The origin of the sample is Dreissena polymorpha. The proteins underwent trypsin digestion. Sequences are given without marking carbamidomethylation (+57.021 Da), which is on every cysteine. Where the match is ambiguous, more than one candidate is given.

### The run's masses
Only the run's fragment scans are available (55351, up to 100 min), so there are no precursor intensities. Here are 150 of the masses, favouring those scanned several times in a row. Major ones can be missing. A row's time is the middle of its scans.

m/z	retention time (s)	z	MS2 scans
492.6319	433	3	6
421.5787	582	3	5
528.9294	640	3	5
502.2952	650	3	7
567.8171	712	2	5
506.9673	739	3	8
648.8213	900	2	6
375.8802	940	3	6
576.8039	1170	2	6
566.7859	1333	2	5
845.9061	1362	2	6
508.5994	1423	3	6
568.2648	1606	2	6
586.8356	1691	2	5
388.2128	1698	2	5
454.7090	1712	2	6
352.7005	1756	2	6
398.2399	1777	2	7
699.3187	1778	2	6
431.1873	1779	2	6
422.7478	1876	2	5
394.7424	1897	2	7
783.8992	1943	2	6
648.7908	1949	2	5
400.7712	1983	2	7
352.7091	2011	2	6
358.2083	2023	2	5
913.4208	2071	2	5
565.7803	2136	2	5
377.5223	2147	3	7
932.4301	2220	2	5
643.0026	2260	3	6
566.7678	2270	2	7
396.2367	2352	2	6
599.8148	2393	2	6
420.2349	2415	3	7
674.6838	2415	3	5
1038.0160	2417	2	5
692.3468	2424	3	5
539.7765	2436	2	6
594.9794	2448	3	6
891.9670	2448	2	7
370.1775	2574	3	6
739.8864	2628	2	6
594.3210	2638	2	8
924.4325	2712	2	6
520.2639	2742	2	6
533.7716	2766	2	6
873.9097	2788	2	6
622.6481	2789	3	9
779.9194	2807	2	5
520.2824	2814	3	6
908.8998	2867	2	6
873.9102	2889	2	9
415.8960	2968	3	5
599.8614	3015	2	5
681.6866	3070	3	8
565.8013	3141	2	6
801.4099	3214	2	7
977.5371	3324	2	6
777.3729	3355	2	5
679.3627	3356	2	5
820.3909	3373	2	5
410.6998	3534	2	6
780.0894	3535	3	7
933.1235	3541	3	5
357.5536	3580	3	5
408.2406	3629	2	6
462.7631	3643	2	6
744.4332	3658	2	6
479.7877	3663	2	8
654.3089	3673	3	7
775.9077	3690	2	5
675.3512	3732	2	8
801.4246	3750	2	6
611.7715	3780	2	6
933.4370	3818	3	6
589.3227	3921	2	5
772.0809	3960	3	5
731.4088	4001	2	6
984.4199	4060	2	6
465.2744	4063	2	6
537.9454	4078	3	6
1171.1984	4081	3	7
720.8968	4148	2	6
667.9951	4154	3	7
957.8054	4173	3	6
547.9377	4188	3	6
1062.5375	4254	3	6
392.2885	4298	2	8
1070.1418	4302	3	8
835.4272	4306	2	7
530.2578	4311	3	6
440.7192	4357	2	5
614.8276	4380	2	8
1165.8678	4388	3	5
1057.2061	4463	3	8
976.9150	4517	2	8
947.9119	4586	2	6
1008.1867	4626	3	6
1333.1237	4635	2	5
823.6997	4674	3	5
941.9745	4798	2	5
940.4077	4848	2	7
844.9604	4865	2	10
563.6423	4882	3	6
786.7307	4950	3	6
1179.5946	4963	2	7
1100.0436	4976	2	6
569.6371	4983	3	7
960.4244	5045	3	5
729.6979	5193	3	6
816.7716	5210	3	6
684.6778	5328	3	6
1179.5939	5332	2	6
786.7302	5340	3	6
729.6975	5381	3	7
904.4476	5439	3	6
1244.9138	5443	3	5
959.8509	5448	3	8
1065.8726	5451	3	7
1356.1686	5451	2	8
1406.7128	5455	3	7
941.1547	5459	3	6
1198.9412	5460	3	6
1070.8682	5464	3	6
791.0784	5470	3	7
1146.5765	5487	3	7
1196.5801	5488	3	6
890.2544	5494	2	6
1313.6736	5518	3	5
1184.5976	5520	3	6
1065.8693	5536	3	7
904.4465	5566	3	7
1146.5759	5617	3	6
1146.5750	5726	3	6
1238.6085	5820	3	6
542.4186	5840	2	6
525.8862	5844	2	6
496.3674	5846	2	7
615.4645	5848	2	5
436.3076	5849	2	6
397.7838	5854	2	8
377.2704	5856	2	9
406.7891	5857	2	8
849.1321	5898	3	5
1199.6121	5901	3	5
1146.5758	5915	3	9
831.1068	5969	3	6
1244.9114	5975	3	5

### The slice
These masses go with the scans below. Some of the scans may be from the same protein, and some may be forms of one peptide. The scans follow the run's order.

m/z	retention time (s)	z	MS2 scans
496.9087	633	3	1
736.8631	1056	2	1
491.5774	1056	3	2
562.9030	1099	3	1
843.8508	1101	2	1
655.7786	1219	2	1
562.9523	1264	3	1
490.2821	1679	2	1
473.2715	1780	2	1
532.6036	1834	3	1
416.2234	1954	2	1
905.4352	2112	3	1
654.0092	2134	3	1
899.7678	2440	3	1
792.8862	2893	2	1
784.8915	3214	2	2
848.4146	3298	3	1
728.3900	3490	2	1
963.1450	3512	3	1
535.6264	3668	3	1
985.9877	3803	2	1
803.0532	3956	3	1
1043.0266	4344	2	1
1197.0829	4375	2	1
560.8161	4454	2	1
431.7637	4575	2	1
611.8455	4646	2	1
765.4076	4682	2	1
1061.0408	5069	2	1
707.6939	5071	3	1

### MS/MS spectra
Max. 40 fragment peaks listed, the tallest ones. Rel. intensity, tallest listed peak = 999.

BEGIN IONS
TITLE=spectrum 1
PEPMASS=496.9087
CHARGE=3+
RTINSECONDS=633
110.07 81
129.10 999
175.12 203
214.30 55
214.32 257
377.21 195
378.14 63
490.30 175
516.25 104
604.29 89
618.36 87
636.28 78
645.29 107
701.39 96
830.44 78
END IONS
Fragment matches: {"110.07": "H immonium", "175.12": "y1", "377.21": "y3", "490.30": "y4", "516.25": "y8++", "618.36": "y5", "636.28": "y10-H2O++", "645.29": "y10++", "701.39": "y6-CH4SO", "830.44": "y7-CH4SO"}
Best candidate: AKEEHEM(ox)QITTR
Match probability: 98%
Competing matches: none found
Source protein: Eukaryotic translation initiation factor 3 subunit A (DPMN_164992, A0A9D4EW33)

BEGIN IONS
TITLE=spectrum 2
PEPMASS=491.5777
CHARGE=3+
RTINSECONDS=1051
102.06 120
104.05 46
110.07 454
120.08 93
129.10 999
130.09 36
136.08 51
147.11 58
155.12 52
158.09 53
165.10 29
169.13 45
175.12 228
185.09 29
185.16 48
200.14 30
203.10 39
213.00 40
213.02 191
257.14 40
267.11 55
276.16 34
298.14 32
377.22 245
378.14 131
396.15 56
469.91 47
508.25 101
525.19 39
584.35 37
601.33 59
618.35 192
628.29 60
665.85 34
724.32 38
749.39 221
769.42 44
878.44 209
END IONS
Compared with scan 1, this peptide measures about 15.99 Da lighter. The peaks in common include that scan's y1, y3 and y5. Shifted by that mass, divided by the ion's charge: that scan's y8++ to 508.25.
Fragment matches: {"102.06": "E immonium", "104.05": "M immonium", "110.07": "H immonium", "158.09": "y1-NH3", "175.12": "y1", "185.09": "TT-H2O internal", "200.14": "b2", "203.10": "TT internal", "267.11": "EH internal", "276.16": "y2", "298.14": "b5++", "377.22": "y3", "378.14": "EEH-H2O internal", "396.15": "EEH internal", "508.25": "y8++", "525.19": "EEHE internal", "601.33": "y5-NH3", "618.35": "y5", "628.29": "y10-H2O++", "724.32": "b6", "749.39": "y6", "878.44": "y7"}
Best candidate: AKEEHEMQITTR
Match probability: 98%
Competing matches: none found
Source protein: Eukaryotic translation initiation factor 3 subunit A (DPMN_164992, A0A9D4EW33)

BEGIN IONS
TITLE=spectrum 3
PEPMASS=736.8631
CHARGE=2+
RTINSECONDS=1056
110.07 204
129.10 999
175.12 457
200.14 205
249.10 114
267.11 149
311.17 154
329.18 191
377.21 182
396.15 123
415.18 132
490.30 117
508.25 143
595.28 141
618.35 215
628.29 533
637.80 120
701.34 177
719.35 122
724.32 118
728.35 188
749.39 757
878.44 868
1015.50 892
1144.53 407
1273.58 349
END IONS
The same neutral mass as scan 2, in a different charge state and at about the same time. Recurring here: that scan's b2, b6, y1, y3, y5, y6, y7 and y8++.
Fragment matches: {"110.07": "H immonium", "175.12": "y1", "200.14": "b2", "249.10": "EH-H2O internal", "267.11": "EH internal", "311.17": "b3-H2O", "329.18": "b3", "377.21": "y3", "396.15": "EEH internal", "490.30": "y4", "508.25": "y8++", "595.28": "b5", "618.35": "y5", "628.29": "y10-H2O++", "701.34": "y11++", "724.32": "b6", "728.35": "p-NH3++", "749.39": "y6", "878.44": "y7", "1015.50": "y8", "1144.53": "y9", "1273.58": "y10"}
Best candidate: AKEEHEMQITTR
Match probability: 99%
Competing matches: none found
Source protein: Eukaryotic translation initiation factor 3 subunit A (DPMN_164992, A0A9D4EW33)

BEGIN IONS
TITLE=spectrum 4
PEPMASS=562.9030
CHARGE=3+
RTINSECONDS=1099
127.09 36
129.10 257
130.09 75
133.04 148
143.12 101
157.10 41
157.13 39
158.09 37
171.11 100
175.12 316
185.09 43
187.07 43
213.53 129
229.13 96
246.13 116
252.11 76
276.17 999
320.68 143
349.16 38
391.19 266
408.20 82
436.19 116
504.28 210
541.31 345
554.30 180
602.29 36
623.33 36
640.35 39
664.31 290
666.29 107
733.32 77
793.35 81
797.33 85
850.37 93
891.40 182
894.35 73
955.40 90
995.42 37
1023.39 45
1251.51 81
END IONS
Fragment matches: {"133.04": "C(cam) immonium", "157.10": "a2", "158.09": "y1-NH3", "175.12": "y1", "185.09": "b2", "187.07": "GE internal", "252.11": "NH internal", "276.17": "y2", "349.16": "PNH internal", "391.19": "y3", "408.20": "a4", "436.19": "b4", "504.28": "y4", "664.31": "y5", "793.35": "y6", "850.37": "y7", "894.35": "b9", "1023.39": "b10", "1251.51": "y11"}
Best candidate: SPNHPCGSGECIDTR
Match probability: 99%
Competing matches: none found
Source protein: Ig-like domain-containing protein (DPMN_161656, A0A9D4EQ48)

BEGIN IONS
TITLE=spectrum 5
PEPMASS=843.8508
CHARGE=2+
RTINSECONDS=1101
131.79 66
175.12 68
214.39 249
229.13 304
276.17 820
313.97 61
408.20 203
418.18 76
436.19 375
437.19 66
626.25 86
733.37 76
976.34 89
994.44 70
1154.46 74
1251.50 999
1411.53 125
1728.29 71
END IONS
Same neutral mass as scan 4, at another charge and at about the same time. The peaks in common include scan 4's b4, y1, y2 and y11.
Fragment matches: {"175.12": "y1", "276.17": "y2", "408.20": "a4", "418.18": "b4-H2O", "436.19": "b4", "626.25": "y11++", "994.44": "y9", "1154.46": "y10", "1251.50": "y11", "1411.53": "b13"}
Best candidate: SPNHPCGSGECIDTR
Match probability: 90%
Competing matches: none found
Source protein: Ig-like domain-containing protein (DPMN_161656, A0A9D4EQ48)

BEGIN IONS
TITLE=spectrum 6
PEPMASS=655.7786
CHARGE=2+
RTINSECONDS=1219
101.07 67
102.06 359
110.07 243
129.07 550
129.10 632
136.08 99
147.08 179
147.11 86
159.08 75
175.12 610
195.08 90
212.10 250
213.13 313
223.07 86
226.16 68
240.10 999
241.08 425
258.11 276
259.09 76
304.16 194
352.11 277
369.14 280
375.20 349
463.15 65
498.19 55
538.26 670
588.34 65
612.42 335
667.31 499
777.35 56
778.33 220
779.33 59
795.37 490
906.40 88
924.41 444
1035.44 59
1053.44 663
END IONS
Fragment matches: {"101.07": "Q immonium", "102.06": "a1", "136.08": "Y immonium", "175.12": "y1", "240.10": "b2-H2O", "241.08": "b2-NH3", "258.11": "b2", "259.09": "EE internal", "304.16": "y2", "369.14": "b3-H2O", "375.20": "y3", "498.19": "b4-H2O", "538.26": "y4", "667.31": "y5", "777.35": "y6-H2O", "778.33": "y6-NH3", "795.37": "y6", "906.40": "y7-H2O", "924.41": "y7", "1035.44": "y8-H2O", "1053.44": "y8"}
Best candidate: EQEEQEYAER
Match probability: 99%
Competing matches: none found
Source protein: Eukaryotic translation initiation factor 3 subunit A (DPMN_164992, A0A9D4EW33)

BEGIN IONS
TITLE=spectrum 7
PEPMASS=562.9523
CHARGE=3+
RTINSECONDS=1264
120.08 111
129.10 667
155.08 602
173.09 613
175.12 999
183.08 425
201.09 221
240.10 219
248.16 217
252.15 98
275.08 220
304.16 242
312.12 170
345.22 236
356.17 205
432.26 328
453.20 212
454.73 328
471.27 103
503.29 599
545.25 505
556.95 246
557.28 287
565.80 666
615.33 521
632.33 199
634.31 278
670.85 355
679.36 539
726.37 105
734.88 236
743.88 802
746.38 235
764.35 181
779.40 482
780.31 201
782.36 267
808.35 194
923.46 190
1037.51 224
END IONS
Fragment matches: {"173.09": "a2", "175.12": "y1", "183.08": "b2-H2O", "201.09": "b2", "252.15": "y4++", "304.16": "y2", "312.12": "b3-H2O", "432.26": "y3", "503.29": "y4", "556.95": "p-H2O+++", "557.28": "p-NH3+++", "565.80": "y9++", "615.33": "y10++", "632.33": "y5", "670.85": "y11-NH3++", "679.36": "y11++", "734.88": "y12-H2O++", "743.88": "y12++", "746.38": "y6", "779.40": "y13++", "923.46": "b8-H2O", "1037.51": "b9-H2O"}
Best candidate: EAEQVRLDNEAKER
Match probability: 99%
Competing matches: none found
Source protein: Eukaryotic translation initiation factor 3 subunit A (DPMN_164992, A0A9D4EW33)

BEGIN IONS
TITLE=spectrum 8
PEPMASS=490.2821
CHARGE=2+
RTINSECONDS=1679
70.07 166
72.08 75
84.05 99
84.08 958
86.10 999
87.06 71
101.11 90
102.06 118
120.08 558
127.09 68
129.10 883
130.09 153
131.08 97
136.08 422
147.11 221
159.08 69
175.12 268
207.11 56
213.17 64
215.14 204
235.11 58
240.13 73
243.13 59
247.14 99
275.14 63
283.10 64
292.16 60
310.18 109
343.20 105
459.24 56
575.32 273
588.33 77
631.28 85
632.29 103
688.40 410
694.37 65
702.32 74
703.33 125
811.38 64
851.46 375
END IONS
Fragment matches: {"84.05": "E-H2O immonium", "84.08": "K-NH3 immonium", "86.10": "L/I immonium", "101.11": "a1", "102.06": "E immonium", "136.08": "Y immonium", "175.12": "y1", "275.14": "b2-NH3", "292.16": "b2", "575.32": "y5", "688.40": "y6", "851.46": "y7"}
Best candidate: KYISLAER
Match probability: 99%
Competing matches: none found
Source protein: Eukaryotic translation initiation factor 3 subunit A (DPMN_164992, A0A9D4EW33)

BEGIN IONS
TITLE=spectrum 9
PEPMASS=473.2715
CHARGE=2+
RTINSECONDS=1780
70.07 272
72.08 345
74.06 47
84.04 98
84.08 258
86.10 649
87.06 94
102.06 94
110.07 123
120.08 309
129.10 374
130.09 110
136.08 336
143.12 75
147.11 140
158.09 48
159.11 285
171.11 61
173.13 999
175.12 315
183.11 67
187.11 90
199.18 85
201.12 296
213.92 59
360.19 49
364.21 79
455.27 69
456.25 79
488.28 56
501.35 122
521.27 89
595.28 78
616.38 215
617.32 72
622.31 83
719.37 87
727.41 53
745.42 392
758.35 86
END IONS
Fragment matches: {"72.08": "V immonium", "84.04": "E-H2O immonium", "84.08": "K-NH3 immonium", "86.10": "L/I immonium", "102.06": "E immonium", "129.10": "y1-H2O", "130.09": "y1-NH3", "147.11": "y1", "173.13": "a2", "183.11": "b2-H2O", "201.12": "b2", "364.21": "y6-H2O++", "501.35": "y4", "616.38": "y5", "727.41": "y6-H2O", "745.42": "y6"}
Best candidate: SLEDVVRK
Match probability: 99%
Competing matches: none found
Source protein: Eukaryotic translation initiation factor 3 subunit A (DPMN_164992, A0A9D4EW33)

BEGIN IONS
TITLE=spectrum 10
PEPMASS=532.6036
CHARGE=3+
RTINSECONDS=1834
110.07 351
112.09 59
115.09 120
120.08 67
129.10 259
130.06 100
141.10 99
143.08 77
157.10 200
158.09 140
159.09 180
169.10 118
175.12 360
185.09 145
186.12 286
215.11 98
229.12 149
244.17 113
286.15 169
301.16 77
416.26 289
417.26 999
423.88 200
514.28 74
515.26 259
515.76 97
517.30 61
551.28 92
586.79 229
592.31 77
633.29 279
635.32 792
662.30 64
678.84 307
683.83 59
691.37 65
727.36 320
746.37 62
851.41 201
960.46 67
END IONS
Fragment matches: {"112.09": "R-NH3 immonium", "115.09": "a2", "143.08": "b2", "158.09": "y1-NH3", "159.09": "W immonium", "175.12": "y1", "515.76": "y8++", "551.28": "y9++", "586.79": "y10++", "635.32": "y11++", "678.84": "y12++", "727.36": "y13++"}
Best candidate: AAPSPAAPREEGTWR
Match probability: 99%
Competing matches: none found
Source protein: Eukaryotic translation initiation factor 3 subunit A (DPMN_164992, A0A9D4EW33)

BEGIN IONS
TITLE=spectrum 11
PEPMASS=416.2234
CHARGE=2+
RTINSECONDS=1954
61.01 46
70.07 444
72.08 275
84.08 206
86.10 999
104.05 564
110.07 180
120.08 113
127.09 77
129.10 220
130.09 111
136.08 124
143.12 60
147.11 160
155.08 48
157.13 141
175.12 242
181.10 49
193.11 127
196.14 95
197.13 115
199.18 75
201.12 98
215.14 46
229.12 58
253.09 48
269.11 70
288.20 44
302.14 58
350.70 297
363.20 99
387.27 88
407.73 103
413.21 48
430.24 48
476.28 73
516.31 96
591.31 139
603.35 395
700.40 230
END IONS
Fragment matches: {"70.07": "P immonium", "72.08": "V immonium", "86.10": "L/I immonium", "104.05": "M immonium", "175.12": "y1", "201.12": "EV-CO internal", "229.12": "EV internal", "288.20": "y2", "350.70": "y6++", "387.27": "y3", "413.21": "PSEV internal", "516.31": "y4", "603.35": "y5", "700.40": "y6"}
Best candidate: MPSEVIR
Match probability: 95%
Competing matches: none found
Source protein: Eukaryotic translation initiation factor 3 subunit A (DPMN_164992, A0A9D4EW33)

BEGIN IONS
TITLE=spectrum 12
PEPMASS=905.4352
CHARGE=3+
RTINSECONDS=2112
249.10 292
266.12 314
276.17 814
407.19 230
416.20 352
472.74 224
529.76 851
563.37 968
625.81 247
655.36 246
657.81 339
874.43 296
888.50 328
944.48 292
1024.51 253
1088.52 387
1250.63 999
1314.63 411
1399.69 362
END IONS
Fragment matches: {"249.10": "b2-NH3", "266.12": "b2", "276.17": "y2", "407.19": "b7-H2O++", "416.20": "b7++", "472.74": "b8++", "529.76": "b9++", "625.81": "y11-CH4SO++", "655.36": "y5", "657.81": "y11++", "944.48": "b8", "1088.52": "y9", "1314.63": "y11", "1399.69": "b12"}
Best candidate: HQHQQTAINLNNPESQAM(ox)HLETR selected as M+1
Match probability: 90%
Competing matches: none found
Source protein: Eukaryotic translation initiation factor 3 subunit A (DPMN_164992, A0A9D4EW33)

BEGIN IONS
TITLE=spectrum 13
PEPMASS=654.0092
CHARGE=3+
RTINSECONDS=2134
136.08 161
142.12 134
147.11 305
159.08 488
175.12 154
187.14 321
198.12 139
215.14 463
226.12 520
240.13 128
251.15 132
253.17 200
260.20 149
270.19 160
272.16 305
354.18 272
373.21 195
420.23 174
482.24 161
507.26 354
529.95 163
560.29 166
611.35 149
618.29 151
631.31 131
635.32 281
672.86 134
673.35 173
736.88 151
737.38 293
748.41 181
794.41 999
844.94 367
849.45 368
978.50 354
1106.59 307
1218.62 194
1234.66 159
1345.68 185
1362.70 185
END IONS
Fragment matches: none
Best candidate: no peptide assigned

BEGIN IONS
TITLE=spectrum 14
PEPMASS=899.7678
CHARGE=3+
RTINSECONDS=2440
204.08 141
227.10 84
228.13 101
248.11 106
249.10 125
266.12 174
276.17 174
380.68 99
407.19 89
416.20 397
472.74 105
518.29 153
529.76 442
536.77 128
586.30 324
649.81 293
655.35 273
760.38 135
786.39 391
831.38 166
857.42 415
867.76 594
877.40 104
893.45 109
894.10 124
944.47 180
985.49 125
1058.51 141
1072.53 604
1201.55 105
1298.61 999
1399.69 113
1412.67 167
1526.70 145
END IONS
Fragment matches: {"227.10": "PE internal", "228.13": "IN internal", "248.11": "b2-H2O", "249.10": "b2-NH3", "266.12": "b2", "276.17": "y2", "380.68": "b6++", "407.19": "b7-H2O++", "416.20": "b7++", "472.74": "b8++", "518.29": "y4", "529.76": "b9++", "536.77": "y9++", "586.30": "b10++", "649.81": "y11++", "655.35": "y5", "786.39": "y6", "831.38": "b7", "857.42": "y7", "877.40": "y15++", "894.10": "p-NH3+++", "944.47": "b8", "985.49": "y8", "1058.51": "b9", "1072.53": "y9", "1201.55": "y10", "1298.61": "y11", "1399.69": "b12", "1412.67": "y12", "1526.70": "y13"}
Best candidate: HQHQQTAINLNNPESQAMHLETR
Match probability: 99%
Competing matches: none found
Source protein: Eukaryotic translation initiation factor 3 subunit A (DPMN_164992, A0A9D4EW33)

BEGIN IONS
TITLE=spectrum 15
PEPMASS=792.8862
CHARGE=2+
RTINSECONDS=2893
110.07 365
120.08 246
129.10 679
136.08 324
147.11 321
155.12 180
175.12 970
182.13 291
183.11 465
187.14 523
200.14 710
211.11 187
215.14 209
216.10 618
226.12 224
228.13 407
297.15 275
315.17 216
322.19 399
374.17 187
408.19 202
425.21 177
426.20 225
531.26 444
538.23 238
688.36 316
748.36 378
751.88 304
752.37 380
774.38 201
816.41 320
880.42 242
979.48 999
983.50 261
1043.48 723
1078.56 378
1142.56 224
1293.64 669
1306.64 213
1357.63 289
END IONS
Fragment matches: {"136.08": "Y immonium", "175.12": "y1", "200.14": "a2", "211.11": "b2-NH3", "228.13": "b2", "297.15": "b3-H2O", "315.17": "b3", "425.21": "b4-H2O", "426.20": "b4-NH3", "538.23": "y4", "752.37": "y6", "880.42": "y7", "979.48": "y8-CH4SO", "1043.48": "y8", "1142.56": "y9", "1293.64": "y11-CH4SO", "1357.63": "y11"}
Best candidate: QVSQVYQTIEM(ox)SR
Match probability: 99%
Competing matches: none found
Source protein: Eukaryotic translation initiation factor 3 subunit A (DPMN_164992, A0A9D4EW33)

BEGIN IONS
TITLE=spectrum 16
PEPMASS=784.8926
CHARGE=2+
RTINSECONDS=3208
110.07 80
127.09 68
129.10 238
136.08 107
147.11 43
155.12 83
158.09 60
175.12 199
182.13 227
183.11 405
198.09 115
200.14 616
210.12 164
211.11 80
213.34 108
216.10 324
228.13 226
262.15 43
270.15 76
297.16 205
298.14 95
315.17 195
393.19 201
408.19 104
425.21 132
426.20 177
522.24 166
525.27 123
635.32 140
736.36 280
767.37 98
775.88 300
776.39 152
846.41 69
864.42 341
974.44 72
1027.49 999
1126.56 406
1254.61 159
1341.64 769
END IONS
Against scan 15, this peptide measures about 15.99 Da lighter. The peaks in common include scan 15's b2, b3 and y1. Shifted by that mass: that scan's y4 to 522.24, y6 to 736.36, y7 to 864.42, y8 to 1027.49, y9 to 1126.56.
Fragment matches: {"136.08": "Y immonium", "158.09": "y1-NH3", "175.12": "y1", "198.09": "SQ-H2O internal", "200.14": "a2", "210.12": "b2-H2O", "211.11": "b2-NH3", "216.10": "SQ internal", "228.13": "b2", "262.15": "y2", "297.16": "b3-H2O", "298.14": "b3-NH3", "315.17": "b3", "393.19": "y3", "425.21": "b4-H2O", "426.20": "b4-NH3", "522.24": "y4", "525.27": "b5-NH3", "635.32": "y5", "736.36": "y6", "775.88": "p-H2O++", "846.41": "y7-H2O", "864.42": "y7", "1027.49": "y8", "1126.56": "y9", "1254.61": "y10", "1341.64": "y11"}
Best candidate: QVSQVYQTIEMSR
Match probability: 99%
Competing matches: none found
Source protein: Eukaryotic translation initiation factor 3 subunit A (DPMN_164992, A0A9D4EW33)

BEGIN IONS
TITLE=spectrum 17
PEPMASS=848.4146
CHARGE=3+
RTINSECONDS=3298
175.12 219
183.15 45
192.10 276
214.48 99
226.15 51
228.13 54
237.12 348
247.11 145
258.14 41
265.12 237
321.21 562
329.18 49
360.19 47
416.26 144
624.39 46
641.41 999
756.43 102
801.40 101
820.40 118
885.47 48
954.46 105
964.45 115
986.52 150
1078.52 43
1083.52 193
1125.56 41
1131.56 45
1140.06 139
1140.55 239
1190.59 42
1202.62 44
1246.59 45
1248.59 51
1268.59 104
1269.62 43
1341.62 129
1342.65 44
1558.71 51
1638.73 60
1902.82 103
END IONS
Fragment matches: {"175.12": "y1", "226.15": "PK internal", "237.12": "a2", "247.11": "b2-H2O", "265.12": "b2", "321.21": "y5++", "360.19": "b3-H2O", "416.26": "y3", "624.39": "y5-NH3", "641.41": "y5", "756.43": "y6", "885.47": "y7", "986.52": "y8", "1083.52": "y18++", "1125.56": "b9", "1131.56": "y19-NH3++", "1140.06": "y19++", "1190.59": "y20++", "1202.62": "y10", "1341.62": "b11", "1902.82": "b16"}
Best candidate: YTLSEDRLFTDTDTEDPKQLR
Match probability: 99%
Competing matches: none found
Source protein: Sema domain-containing protein (DPMN_017319, A0A9D4S779)

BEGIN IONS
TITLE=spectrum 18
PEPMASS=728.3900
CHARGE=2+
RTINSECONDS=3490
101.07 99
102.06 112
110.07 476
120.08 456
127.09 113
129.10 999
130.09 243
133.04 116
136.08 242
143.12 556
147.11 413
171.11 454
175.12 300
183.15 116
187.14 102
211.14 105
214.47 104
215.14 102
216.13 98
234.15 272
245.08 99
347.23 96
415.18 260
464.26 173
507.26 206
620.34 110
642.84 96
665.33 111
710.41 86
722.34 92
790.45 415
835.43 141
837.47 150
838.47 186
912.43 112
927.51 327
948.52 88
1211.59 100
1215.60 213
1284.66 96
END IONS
Fragment matches: {"102.06": "E immonium", "110.07": "H immonium", "129.10": "y1-H2O", "130.09": "y1-NH3", "133.04": "C(cam) immonium", "143.12": "a2", "147.11": "y1", "171.11": "b2", "216.13": "y2-H2O", "234.15": "y2", "245.08": "ED internal", "347.23": "y3", "415.18": "b4", "464.26": "y8++", "507.26": "y4", "620.34": "y5", "642.84": "y11++", "665.33": "b6", "790.45": "y7", "835.43": "b8", "927.51": "y8", "948.52": "b9", "1284.66": "y11"}
Best candidate: AVEDIHGLICLSK selected as M+1
Match probability: 99%
Competing matches: none found
Source protein: Eukaryotic translation initiation factor 3 subunit A (DPMN_164992, A0A9D4EW33)

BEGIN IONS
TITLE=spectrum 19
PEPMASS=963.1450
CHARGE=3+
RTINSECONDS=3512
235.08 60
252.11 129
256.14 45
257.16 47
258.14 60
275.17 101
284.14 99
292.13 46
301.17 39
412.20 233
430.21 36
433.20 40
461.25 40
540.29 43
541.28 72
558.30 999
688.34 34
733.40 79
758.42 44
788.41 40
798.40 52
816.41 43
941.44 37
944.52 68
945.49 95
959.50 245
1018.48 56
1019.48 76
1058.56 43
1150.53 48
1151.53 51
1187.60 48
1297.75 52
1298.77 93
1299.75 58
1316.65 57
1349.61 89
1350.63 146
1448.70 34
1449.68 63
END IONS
Fragment matches: {"235.08": "b2-NH3", "252.11": "b2", "733.40": "y6", "959.50": "y8", "1058.56": "y9", "1187.60": "y10", "1316.65": "y11"}
Best candidate: NHSLSFGTDLGVSQKEEVPEGPYIQR
Match probability: 60%
Competing matches: none found
Source protein: Eukaryotic translation initiation factor 3 subunit A (DPMN_164992, A0A9D4EW33), if the peptide is right

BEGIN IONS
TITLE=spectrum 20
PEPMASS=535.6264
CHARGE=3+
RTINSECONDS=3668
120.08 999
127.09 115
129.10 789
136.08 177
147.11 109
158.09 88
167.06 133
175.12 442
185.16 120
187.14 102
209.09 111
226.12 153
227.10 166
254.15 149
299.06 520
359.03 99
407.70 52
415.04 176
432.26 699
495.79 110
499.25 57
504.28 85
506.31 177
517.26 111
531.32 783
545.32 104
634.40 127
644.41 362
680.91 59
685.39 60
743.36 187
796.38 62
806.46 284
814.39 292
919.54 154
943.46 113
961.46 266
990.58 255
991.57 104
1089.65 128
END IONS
Fragment matches: {"120.08": "F immonium", "158.09": "y1-NH3", "175.12": "y1", "209.09": "PE-H2O internal", "227.10": "PE internal", "407.70": "b8++", "432.26": "y4", "499.25": "b5-H2O", "517.26": "b5", "531.32": "y5", "644.41": "y6", "743.36": "b7", "796.38": "b8-H2O", "814.39": "b8", "943.46": "b9-H2O", "961.46": "b9", "991.57": "y9"}
Best candidate: KSAETPEAFIVGSIR
Match probability: 99%
Competing matches: none found
Source protein: Sema domain-containing protein (DPMN_017319, A0A9D4S779)
Likely co-fragmented peptide: DKGTIVALGDKFLAR/3 at m/z 535.31, with y5 634.40, b7 685.39, y7 806.46, y8 919.54, y9 990.58, y10 1089.65

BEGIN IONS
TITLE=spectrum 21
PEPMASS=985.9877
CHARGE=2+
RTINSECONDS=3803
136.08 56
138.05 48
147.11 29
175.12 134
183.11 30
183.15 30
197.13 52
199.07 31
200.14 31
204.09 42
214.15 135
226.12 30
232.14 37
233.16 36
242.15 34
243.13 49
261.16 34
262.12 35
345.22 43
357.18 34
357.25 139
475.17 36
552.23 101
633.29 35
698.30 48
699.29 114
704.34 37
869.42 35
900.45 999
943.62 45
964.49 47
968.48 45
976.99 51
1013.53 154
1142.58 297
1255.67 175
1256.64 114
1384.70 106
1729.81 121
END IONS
Fragment matches: {"175.12": "y1", "197.13": "PV internal", "214.15": "a2", "242.15": "b2", "243.13": "EI internal", "357.18": "b3", "475.17": "DTEE internal", "633.29": "y5", "698.30": "b6-H2O", "699.29": "b6-NH3", "704.34": "y6", "900.45": "y8", "976.99": "p-H2O++", "1013.53": "y9", "1142.58": "y10", "1255.67": "y11", "1384.70": "y12", "1729.81": "y15"}
Best candidate: QIDTEEIEIPVANESQR
Match probability: 99%
Competing matches: none found
Source protein: Solute carrier family 23 member 2 (DPMN_062371, A0A9D4C9S1)

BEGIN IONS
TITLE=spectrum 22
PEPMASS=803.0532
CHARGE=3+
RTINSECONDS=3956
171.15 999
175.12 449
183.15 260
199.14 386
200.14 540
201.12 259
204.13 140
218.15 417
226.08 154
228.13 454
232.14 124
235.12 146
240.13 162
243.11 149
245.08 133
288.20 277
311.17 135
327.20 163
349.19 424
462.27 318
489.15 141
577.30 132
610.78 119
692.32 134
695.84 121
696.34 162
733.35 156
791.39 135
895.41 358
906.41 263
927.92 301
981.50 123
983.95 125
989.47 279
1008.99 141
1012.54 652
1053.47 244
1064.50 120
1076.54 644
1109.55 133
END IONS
Fragment matches: {"171.15": "a2", "199.14": "b2", "200.14": "y2-H2O", "201.12": "y2-NH3", "218.15": "y2", "327.20": "b3", "349.19": "y3", "462.27": "y4", "489.15": "DEED internal", "577.30": "y5", "692.32": "y6", "791.39": "y7", "906.41": "y8", "983.95": "y17++", "1053.47": "y9"}
Best candidate: VVQNIDEEDLAKM(ox)DVDDIMAK
Match probability: 99%
Competing matches: none found
Source protein: Eukaryotic translation initiation factor 3 subunit A (DPMN_164992, A0A9D4EW33)

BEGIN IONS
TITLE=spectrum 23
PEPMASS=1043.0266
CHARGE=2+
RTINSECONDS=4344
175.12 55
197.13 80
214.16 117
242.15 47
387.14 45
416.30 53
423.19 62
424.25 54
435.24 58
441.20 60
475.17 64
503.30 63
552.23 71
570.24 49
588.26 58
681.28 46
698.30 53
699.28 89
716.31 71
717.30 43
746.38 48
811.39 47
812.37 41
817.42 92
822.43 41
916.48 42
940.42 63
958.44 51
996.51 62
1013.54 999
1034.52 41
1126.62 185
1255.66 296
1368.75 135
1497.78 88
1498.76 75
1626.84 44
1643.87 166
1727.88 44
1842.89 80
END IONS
Fragment matches: {"197.13": "PV internal", "214.16": "a2", "242.15": "b2", "441.20": "b4-NH3", "475.17": "DTEE internal", "503.30": "y4", "570.24": "b5-NH3", "698.30": "b6-H2O", "699.28": "b6-NH3", "716.31": "b6", "746.38": "y6", "811.39": "b7-H2O", "812.37": "b7-NH3", "817.42": "y7", "916.48": "y8", "940.42": "b8-H2O", "958.44": "b8", "996.51": "y9-NH3", "1013.54": "y9", "1126.62": "y10", "1255.66": "y11", "1368.75": "y12", "1497.78": "y13", "1626.84": "y14", "1727.88": "y15"}
Best candidate: QIDTEEIEIPVANESQRL selected as M+1
Match probability: 99%
Competing matches: none found
Source protein: Solute carrier family 23 member 2 (DPMN_062371, A0A9D4C9S1)

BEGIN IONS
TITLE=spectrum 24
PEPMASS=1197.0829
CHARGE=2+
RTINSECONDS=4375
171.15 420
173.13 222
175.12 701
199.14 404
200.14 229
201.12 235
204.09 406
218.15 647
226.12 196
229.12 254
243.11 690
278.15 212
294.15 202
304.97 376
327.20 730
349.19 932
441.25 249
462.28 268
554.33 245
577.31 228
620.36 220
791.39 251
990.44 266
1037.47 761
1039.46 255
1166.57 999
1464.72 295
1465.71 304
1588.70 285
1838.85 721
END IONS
Fragment matches: {"171.15": "a2", "199.14": "b2", "200.14": "y2-H2O", "201.12": "y2-NH3", "218.15": "y2", "229.12": "ID internal", "243.11": "QN internal", "327.20": "b3", "349.19": "y3", "441.25": "b4", "462.28": "y4", "554.33": "b5", "577.31": "y5", "791.39": "y7", "1037.47": "y9", "1464.72": "y13"}
Best candidate: VVQNIDEEDLAKMDVDDIMAK selected as M+2
Match probability: 99%
Competing matches: none found
Source protein: Eukaryotic translation initiation factor 3 subunit A (DPMN_164992, A0A9D4EW33)

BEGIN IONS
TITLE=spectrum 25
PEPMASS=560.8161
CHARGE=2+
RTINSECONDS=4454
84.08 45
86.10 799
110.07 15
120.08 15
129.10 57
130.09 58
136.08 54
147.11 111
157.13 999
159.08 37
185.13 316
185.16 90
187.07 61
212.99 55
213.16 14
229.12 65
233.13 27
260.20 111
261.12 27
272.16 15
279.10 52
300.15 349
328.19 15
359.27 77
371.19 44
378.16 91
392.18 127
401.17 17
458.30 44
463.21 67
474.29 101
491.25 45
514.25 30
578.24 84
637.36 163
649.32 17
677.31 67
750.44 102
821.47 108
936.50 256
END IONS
Fragment matches: {"84.08": "K-NH3 immonium", "86.10": "L/I immonium", "129.10": "y1-H2O", "130.09": "y1-NH3", "136.08": "Y immonium", "147.11": "y1", "157.13": "a2", "159.08": "DA-CO internal", "185.13": "b2", "185.16": "VI-CO internal", "187.07": "DA internal", "213.16": "VI internal", "229.12": "LD internal", "260.20": "y2", "272.16": "a3", "279.10": "YD internal", "300.15": "b3", "328.19": "DVI internal", "359.27": "y3", "371.19": "b4", "378.16": "YDV internal", "392.18": "LYD internal", "474.29": "y4", "491.25": "LYDV internal", "637.36": "y5", "750.44": "y6", "821.47": "y7", "936.50": "y8"}
Best candidate: ALDALYDVIK
Match probability: 99%
Competing matches: none found
Source protein: Eukaryotic translation initiation factor 3 subunit A (DPMN_164992, A0A9D4EW33)

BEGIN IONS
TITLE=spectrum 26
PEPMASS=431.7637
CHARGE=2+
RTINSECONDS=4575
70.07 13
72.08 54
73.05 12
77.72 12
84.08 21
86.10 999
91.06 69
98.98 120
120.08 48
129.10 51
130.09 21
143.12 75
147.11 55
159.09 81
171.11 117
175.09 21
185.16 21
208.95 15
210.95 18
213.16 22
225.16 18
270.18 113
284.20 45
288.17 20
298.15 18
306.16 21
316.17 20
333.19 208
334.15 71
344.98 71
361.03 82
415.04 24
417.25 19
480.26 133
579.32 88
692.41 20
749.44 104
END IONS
Fragment matches: {"72.08": "V immonium", "84.08": "K-NH3 immonium", "86.10": "L/I immonium", "120.08": "F immonium", "129.10": "y1-H2O", "130.09": "y1-NH3", "143.12": "a2", "147.11": "y1", "159.09": "W immonium", "171.11": "b2", "185.16": "LV-CO internal", "213.16": "LV internal", "270.18": "GLV internal", "284.20": "b3", "306.16": "FW-CO internal", "316.17": "y2-NH3", "333.19": "y2", "334.15": "FW internal", "417.25": "GLVF internal", "480.26": "y3", "579.32": "y4", "692.41": "y5", "749.44": "y6"}
Best candidate: LGLVFWK
Match probability: 99%
Competing matches: none found
Source protein: Eukaryotic translation initiation factor 3 subunit A (DPMN_164992, A0A9D4EW33)

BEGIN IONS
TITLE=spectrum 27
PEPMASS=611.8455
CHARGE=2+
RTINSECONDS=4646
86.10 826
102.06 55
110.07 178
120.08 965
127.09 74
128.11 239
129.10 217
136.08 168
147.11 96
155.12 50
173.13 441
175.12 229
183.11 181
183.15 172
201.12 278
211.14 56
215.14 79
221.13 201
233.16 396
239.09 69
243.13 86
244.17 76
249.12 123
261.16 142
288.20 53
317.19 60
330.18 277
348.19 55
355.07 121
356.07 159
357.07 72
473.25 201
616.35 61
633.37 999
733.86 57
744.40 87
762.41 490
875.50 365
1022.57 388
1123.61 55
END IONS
Fragment matches: {"86.10": "L/I immonium", "102.06": "E immonium", "120.08": "F immonium", "173.13": "a2", "175.12": "y1", "183.11": "b2-H2O", "201.12": "b2", "215.14": "TL internal", "221.13": "TF-CO internal", "233.16": "FI-CO internal", "243.13": "IE internal", "249.12": "TF internal", "261.16": "FI internal", "288.20": "y2", "317.19": "y5++", "330.18": "b3-H2O", "348.19": "b3", "616.35": "y5-NH3", "633.37": "y5", "744.40": "y6-H2O", "762.41": "y6", "875.50": "y7", "1022.57": "y8", "1123.61": "y9"}
Best candidate: VTFIEPFTLR
Match probability: 99%
Competing matches: none found
Source protein: Sema domain-containing protein (DPMN_017319, A0A9D4S779)

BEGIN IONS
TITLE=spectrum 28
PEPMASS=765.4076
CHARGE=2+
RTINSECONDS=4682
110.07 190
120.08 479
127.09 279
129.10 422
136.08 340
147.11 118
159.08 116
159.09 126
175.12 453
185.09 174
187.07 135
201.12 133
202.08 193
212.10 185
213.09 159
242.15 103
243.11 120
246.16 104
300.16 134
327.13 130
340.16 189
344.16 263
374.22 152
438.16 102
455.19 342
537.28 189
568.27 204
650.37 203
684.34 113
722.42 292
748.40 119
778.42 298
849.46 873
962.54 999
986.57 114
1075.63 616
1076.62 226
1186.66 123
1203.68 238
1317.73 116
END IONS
Fragment matches: {"136.08": "Y immonium", "175.12": "y1", "185.09": "a2", "212.10": "PN internal", "213.09": "b2", "242.15": "QL internal", "243.11": "NQ internal", "327.13": "b3", "340.16": "PNQ internal", "374.22": "y3", "438.16": "b4-NH3", "455.19": "b4", "537.28": "y4", "568.27": "b5", "650.37": "y5", "778.42": "y6", "849.46": "y7", "962.54": "y8", "1075.63": "y9", "1186.66": "y10-NH3", "1203.68": "y10", "1317.73": "y11"}
Best candidate: DPNQLLAQLYAQR
Match probability: 99%
Competing matches: none found
Source protein: Eukaryotic translation initiation factor 3 subunit A (DPMN_164992, A0A9D4EW33)

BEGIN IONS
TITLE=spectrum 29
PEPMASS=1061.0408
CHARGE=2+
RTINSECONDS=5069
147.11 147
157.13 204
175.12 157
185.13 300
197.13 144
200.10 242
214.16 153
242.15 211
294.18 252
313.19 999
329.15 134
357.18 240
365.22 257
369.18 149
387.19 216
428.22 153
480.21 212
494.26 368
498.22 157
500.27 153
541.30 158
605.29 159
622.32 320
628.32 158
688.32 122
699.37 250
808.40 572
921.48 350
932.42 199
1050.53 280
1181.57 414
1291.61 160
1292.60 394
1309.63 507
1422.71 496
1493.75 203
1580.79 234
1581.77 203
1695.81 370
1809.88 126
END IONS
Fragment matches: {"147.11": "y1", "157.13": "a2", "185.13": "b2", "200.10": "AQ internal", "214.16": "QL-CO internal", "242.15": "QL internal", "294.18": "y2", "313.19": "b3", "329.15": "QEA internal", "357.18": "QLD internal", "365.22": "y3", "387.19": "LDSA internal", "428.22": "AQLD internal", "494.26": "y4", "541.30": "b5", "605.29": "y5-NH3", "622.32": "y5", "699.37": "b7", "808.40": "y6", "921.48": "y7", "1050.53": "y8", "1181.57": "y9", "1291.61": "y10-H2O", "1292.60": "y10-NH3", "1309.63": "y10", "1422.71": "y11", "1493.75": "y12", "1580.79": "y13", "1695.81": "y14", "1809.88": "b16-H2O"}
Best candidate: LAQLDSAIQMELWQEAFK
Match probability: 99%
Competing matches: none found
Source protein: Eukaryotic translation initiation factor 3 subunit A (DPMN_164992, A0A9D4EW33)

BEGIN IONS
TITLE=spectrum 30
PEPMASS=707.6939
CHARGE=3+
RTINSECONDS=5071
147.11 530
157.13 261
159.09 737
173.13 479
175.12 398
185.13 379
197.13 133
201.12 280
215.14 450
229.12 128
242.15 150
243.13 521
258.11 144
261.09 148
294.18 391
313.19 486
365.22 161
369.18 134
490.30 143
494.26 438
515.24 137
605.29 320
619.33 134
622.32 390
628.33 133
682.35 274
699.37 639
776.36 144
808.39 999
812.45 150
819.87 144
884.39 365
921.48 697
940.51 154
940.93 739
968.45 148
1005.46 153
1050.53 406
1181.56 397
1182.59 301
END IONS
Same neutral mass as scan 29, in a different charge state and at about the same time. Shared peaks include that scan's y2, y3, y4, y5, y6, y7, y8 and y9.
Fragment matches: {"147.11": "y1", "157.13": "a2", "159.09": "W immonium", "185.13": "b2", "201.12": "LD-CO internal", "215.14": "EL-CO internal", "229.12": "LD internal", "242.15": "QL internal", "243.13": "EL internal", "258.11": "QE internal", "261.09": "ME internal", "294.18": "y2", "313.19": "b3", "365.22": "y3", "494.26": "y4", "605.29": "y5-NH3", "622.32": "y5", "628.33": "b6", "682.35": "b7-NH3", "699.37": "b7", "808.39": "y6", "812.45": "b8", "921.48": "y7", "940.51": "b9", "1050.53": "y8", "1181.56": "y9", "1182.59": "b11-H2O"}
Best candidate: LAQLDSAIQMELWQEAFK
Match probability: 99%
Competing matches: none found
Source protein: Eukaryotic translation initiation factor 3 subunit A (DPMN_164992, A0A9D4EW33)

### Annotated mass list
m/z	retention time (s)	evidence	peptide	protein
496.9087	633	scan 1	AKEEHEM(ox)QITTR	Eukaryotic translation initiation factor 3 subunit A (A0A9D4EW33)
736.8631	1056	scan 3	AKEEHEMQITTR	Eukaryotic translation initiation factor 3 subunit A (A0A9D4EW33)
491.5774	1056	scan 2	AKEEHEMQITTR	Eukaryotic translation initiation factor 3 subunit A (A0A9D4EW33)
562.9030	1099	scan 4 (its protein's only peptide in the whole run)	SPNHPCGSGECIDTR	Ig-like domain-containing protein (A0A9D4EQ48) (rests on one peptide)
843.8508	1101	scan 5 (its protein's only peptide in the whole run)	SPNHPCGSGECIDTR	Ig-like domain-containing protein (A0A9D4EQ48) (rests on one peptide)
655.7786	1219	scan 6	EQEEQEYAER	Eukaryotic translation initiation factor 3 subunit A (A0A9D4EW33)
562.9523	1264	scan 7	EAEQVRLDNEAKER	Eukaryotic translation initiation factor 3 subunit A (A0A9D4EW33)
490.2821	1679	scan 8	KYISLAER	Eukaryotic translation initiation factor 3 subunit A (A0A9D4EW33)
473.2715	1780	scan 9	SLEDVVRK	Eukaryotic translation initiation factor 3 subunit A (A0A9D4EW33)
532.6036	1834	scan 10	AAPSPAAPREEGTWR	Eukaryotic translation initiation factor 3 subunit A (A0A9D4EW33)
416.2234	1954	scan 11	MPSEVIR	Eukaryotic translation initiation factor 3 subunit A (A0A9D4EW33)
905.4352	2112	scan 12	HQHQQTAINLNNPESQAM(ox)HLETR selected as M+1	Eukaryotic translation initiation factor 3 subunit A (A0A9D4EW33)
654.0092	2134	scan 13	no label	-
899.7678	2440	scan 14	HQHQQTAINLNNPESQAMHLETR	Eukaryotic translation initiation factor 3 subunit A (A0A9D4EW33)
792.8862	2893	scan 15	QVSQVYQTIEM(ox)SR	Eukaryotic translation initiation factor 3 subunit A (A0A9D4EW33)
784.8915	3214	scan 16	QVSQVYQTIEMSR	Eukaryotic translation initiation factor 3 subunit A (A0A9D4EW33)
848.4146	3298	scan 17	YTLSEDRLFTDTDTEDPKQLR	Sema domain-containing protein (A0A9D4S779)
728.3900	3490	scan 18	AVEDIHGLICLSK selected as M+1	Eukaryotic translation initiation factor 3 subunit A (A0A9D4EW33)
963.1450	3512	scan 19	NHSLSFGTDLGVSQKEEVPEGPYIQR (uncertain)	Eukaryotic translation initiation factor 3 subunit A (A0A9D4EW33), if the peptide is right
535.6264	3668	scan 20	KSAETPEAFIVGSIR	Sema domain-containing protein (A0A9D4S779)
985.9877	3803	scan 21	QIDTEEIEIPVANESQR	Solute carrier family 23 member 2 (A0A9D4C9S1)
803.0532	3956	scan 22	VVQNIDEEDLAKM(ox)DVDDIMAK	Eukaryotic translation initiation factor 3 subunit A (A0A9D4EW33)
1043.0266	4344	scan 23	QIDTEEIEIPVANESQRL selected as M+1	Solute carrier family 23 member 2 (A0A9D4C9S1)
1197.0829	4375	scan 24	VVQNIDEEDLAKMDVDDIMAK selected as M+2	Eukaryotic translation initiation factor 3 subunit A (A0A9D4EW33)
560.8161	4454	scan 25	ALDALYDVIK	Eukaryotic translation initiation factor 3 subunit A (A0A9D4EW33)
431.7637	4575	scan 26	LGLVFWK	Eukaryotic translation initiation factor 3 subunit A (A0A9D4EW33)
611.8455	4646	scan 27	VTFIEPFTLR	Sema domain-containing protein (A0A9D4S779)
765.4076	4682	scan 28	DPNQLLAQLYAQR	Eukaryotic translation initiation factor 3 subunit A (A0A9D4EW33)
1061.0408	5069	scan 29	LAQLDSAIQMELWQEAFK	Eukaryotic translation initiation factor 3 subunit A (A0A9D4EW33)
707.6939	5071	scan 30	LAQLDSAIQMELWQEAFK	Eukaryotic translation initiation factor 3 subunit A (A0A9D4EW33)

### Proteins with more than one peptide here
- Scans 1, 2, 3, 6, 7, 8, 9, 10, 11, 12, 14, 15, 16, 18, 22, 24, 25, 26, 28, 29 and 30: 15 peptides of Eukaryotic translation initiation factor 3 subunit A (DPMN_164992, A0A9D4EW33). These scans cover residues 27-36, 85-99, 211-264, 279-285, 438-450, 510-516, 537-549, 609-622, 655-675, 739-750, 841-850 and 892-906 of its 1299 residues. Scan 19 may belong here too.
- Scans 17, 20 and 27: 3 peptides of Sema domain-containing protein (DPMN_017319, A0A9D4S779). These scans cover residues 522-531, 1090-1110 and 1223-1237 of its 1489 residues.
- Scans 21 and 23: 2 peptides of Solute carrier family 23 member 2 (DPMN_062371, A0A9D4C9S1). These scans cover residues 621-638 of its 638 residues.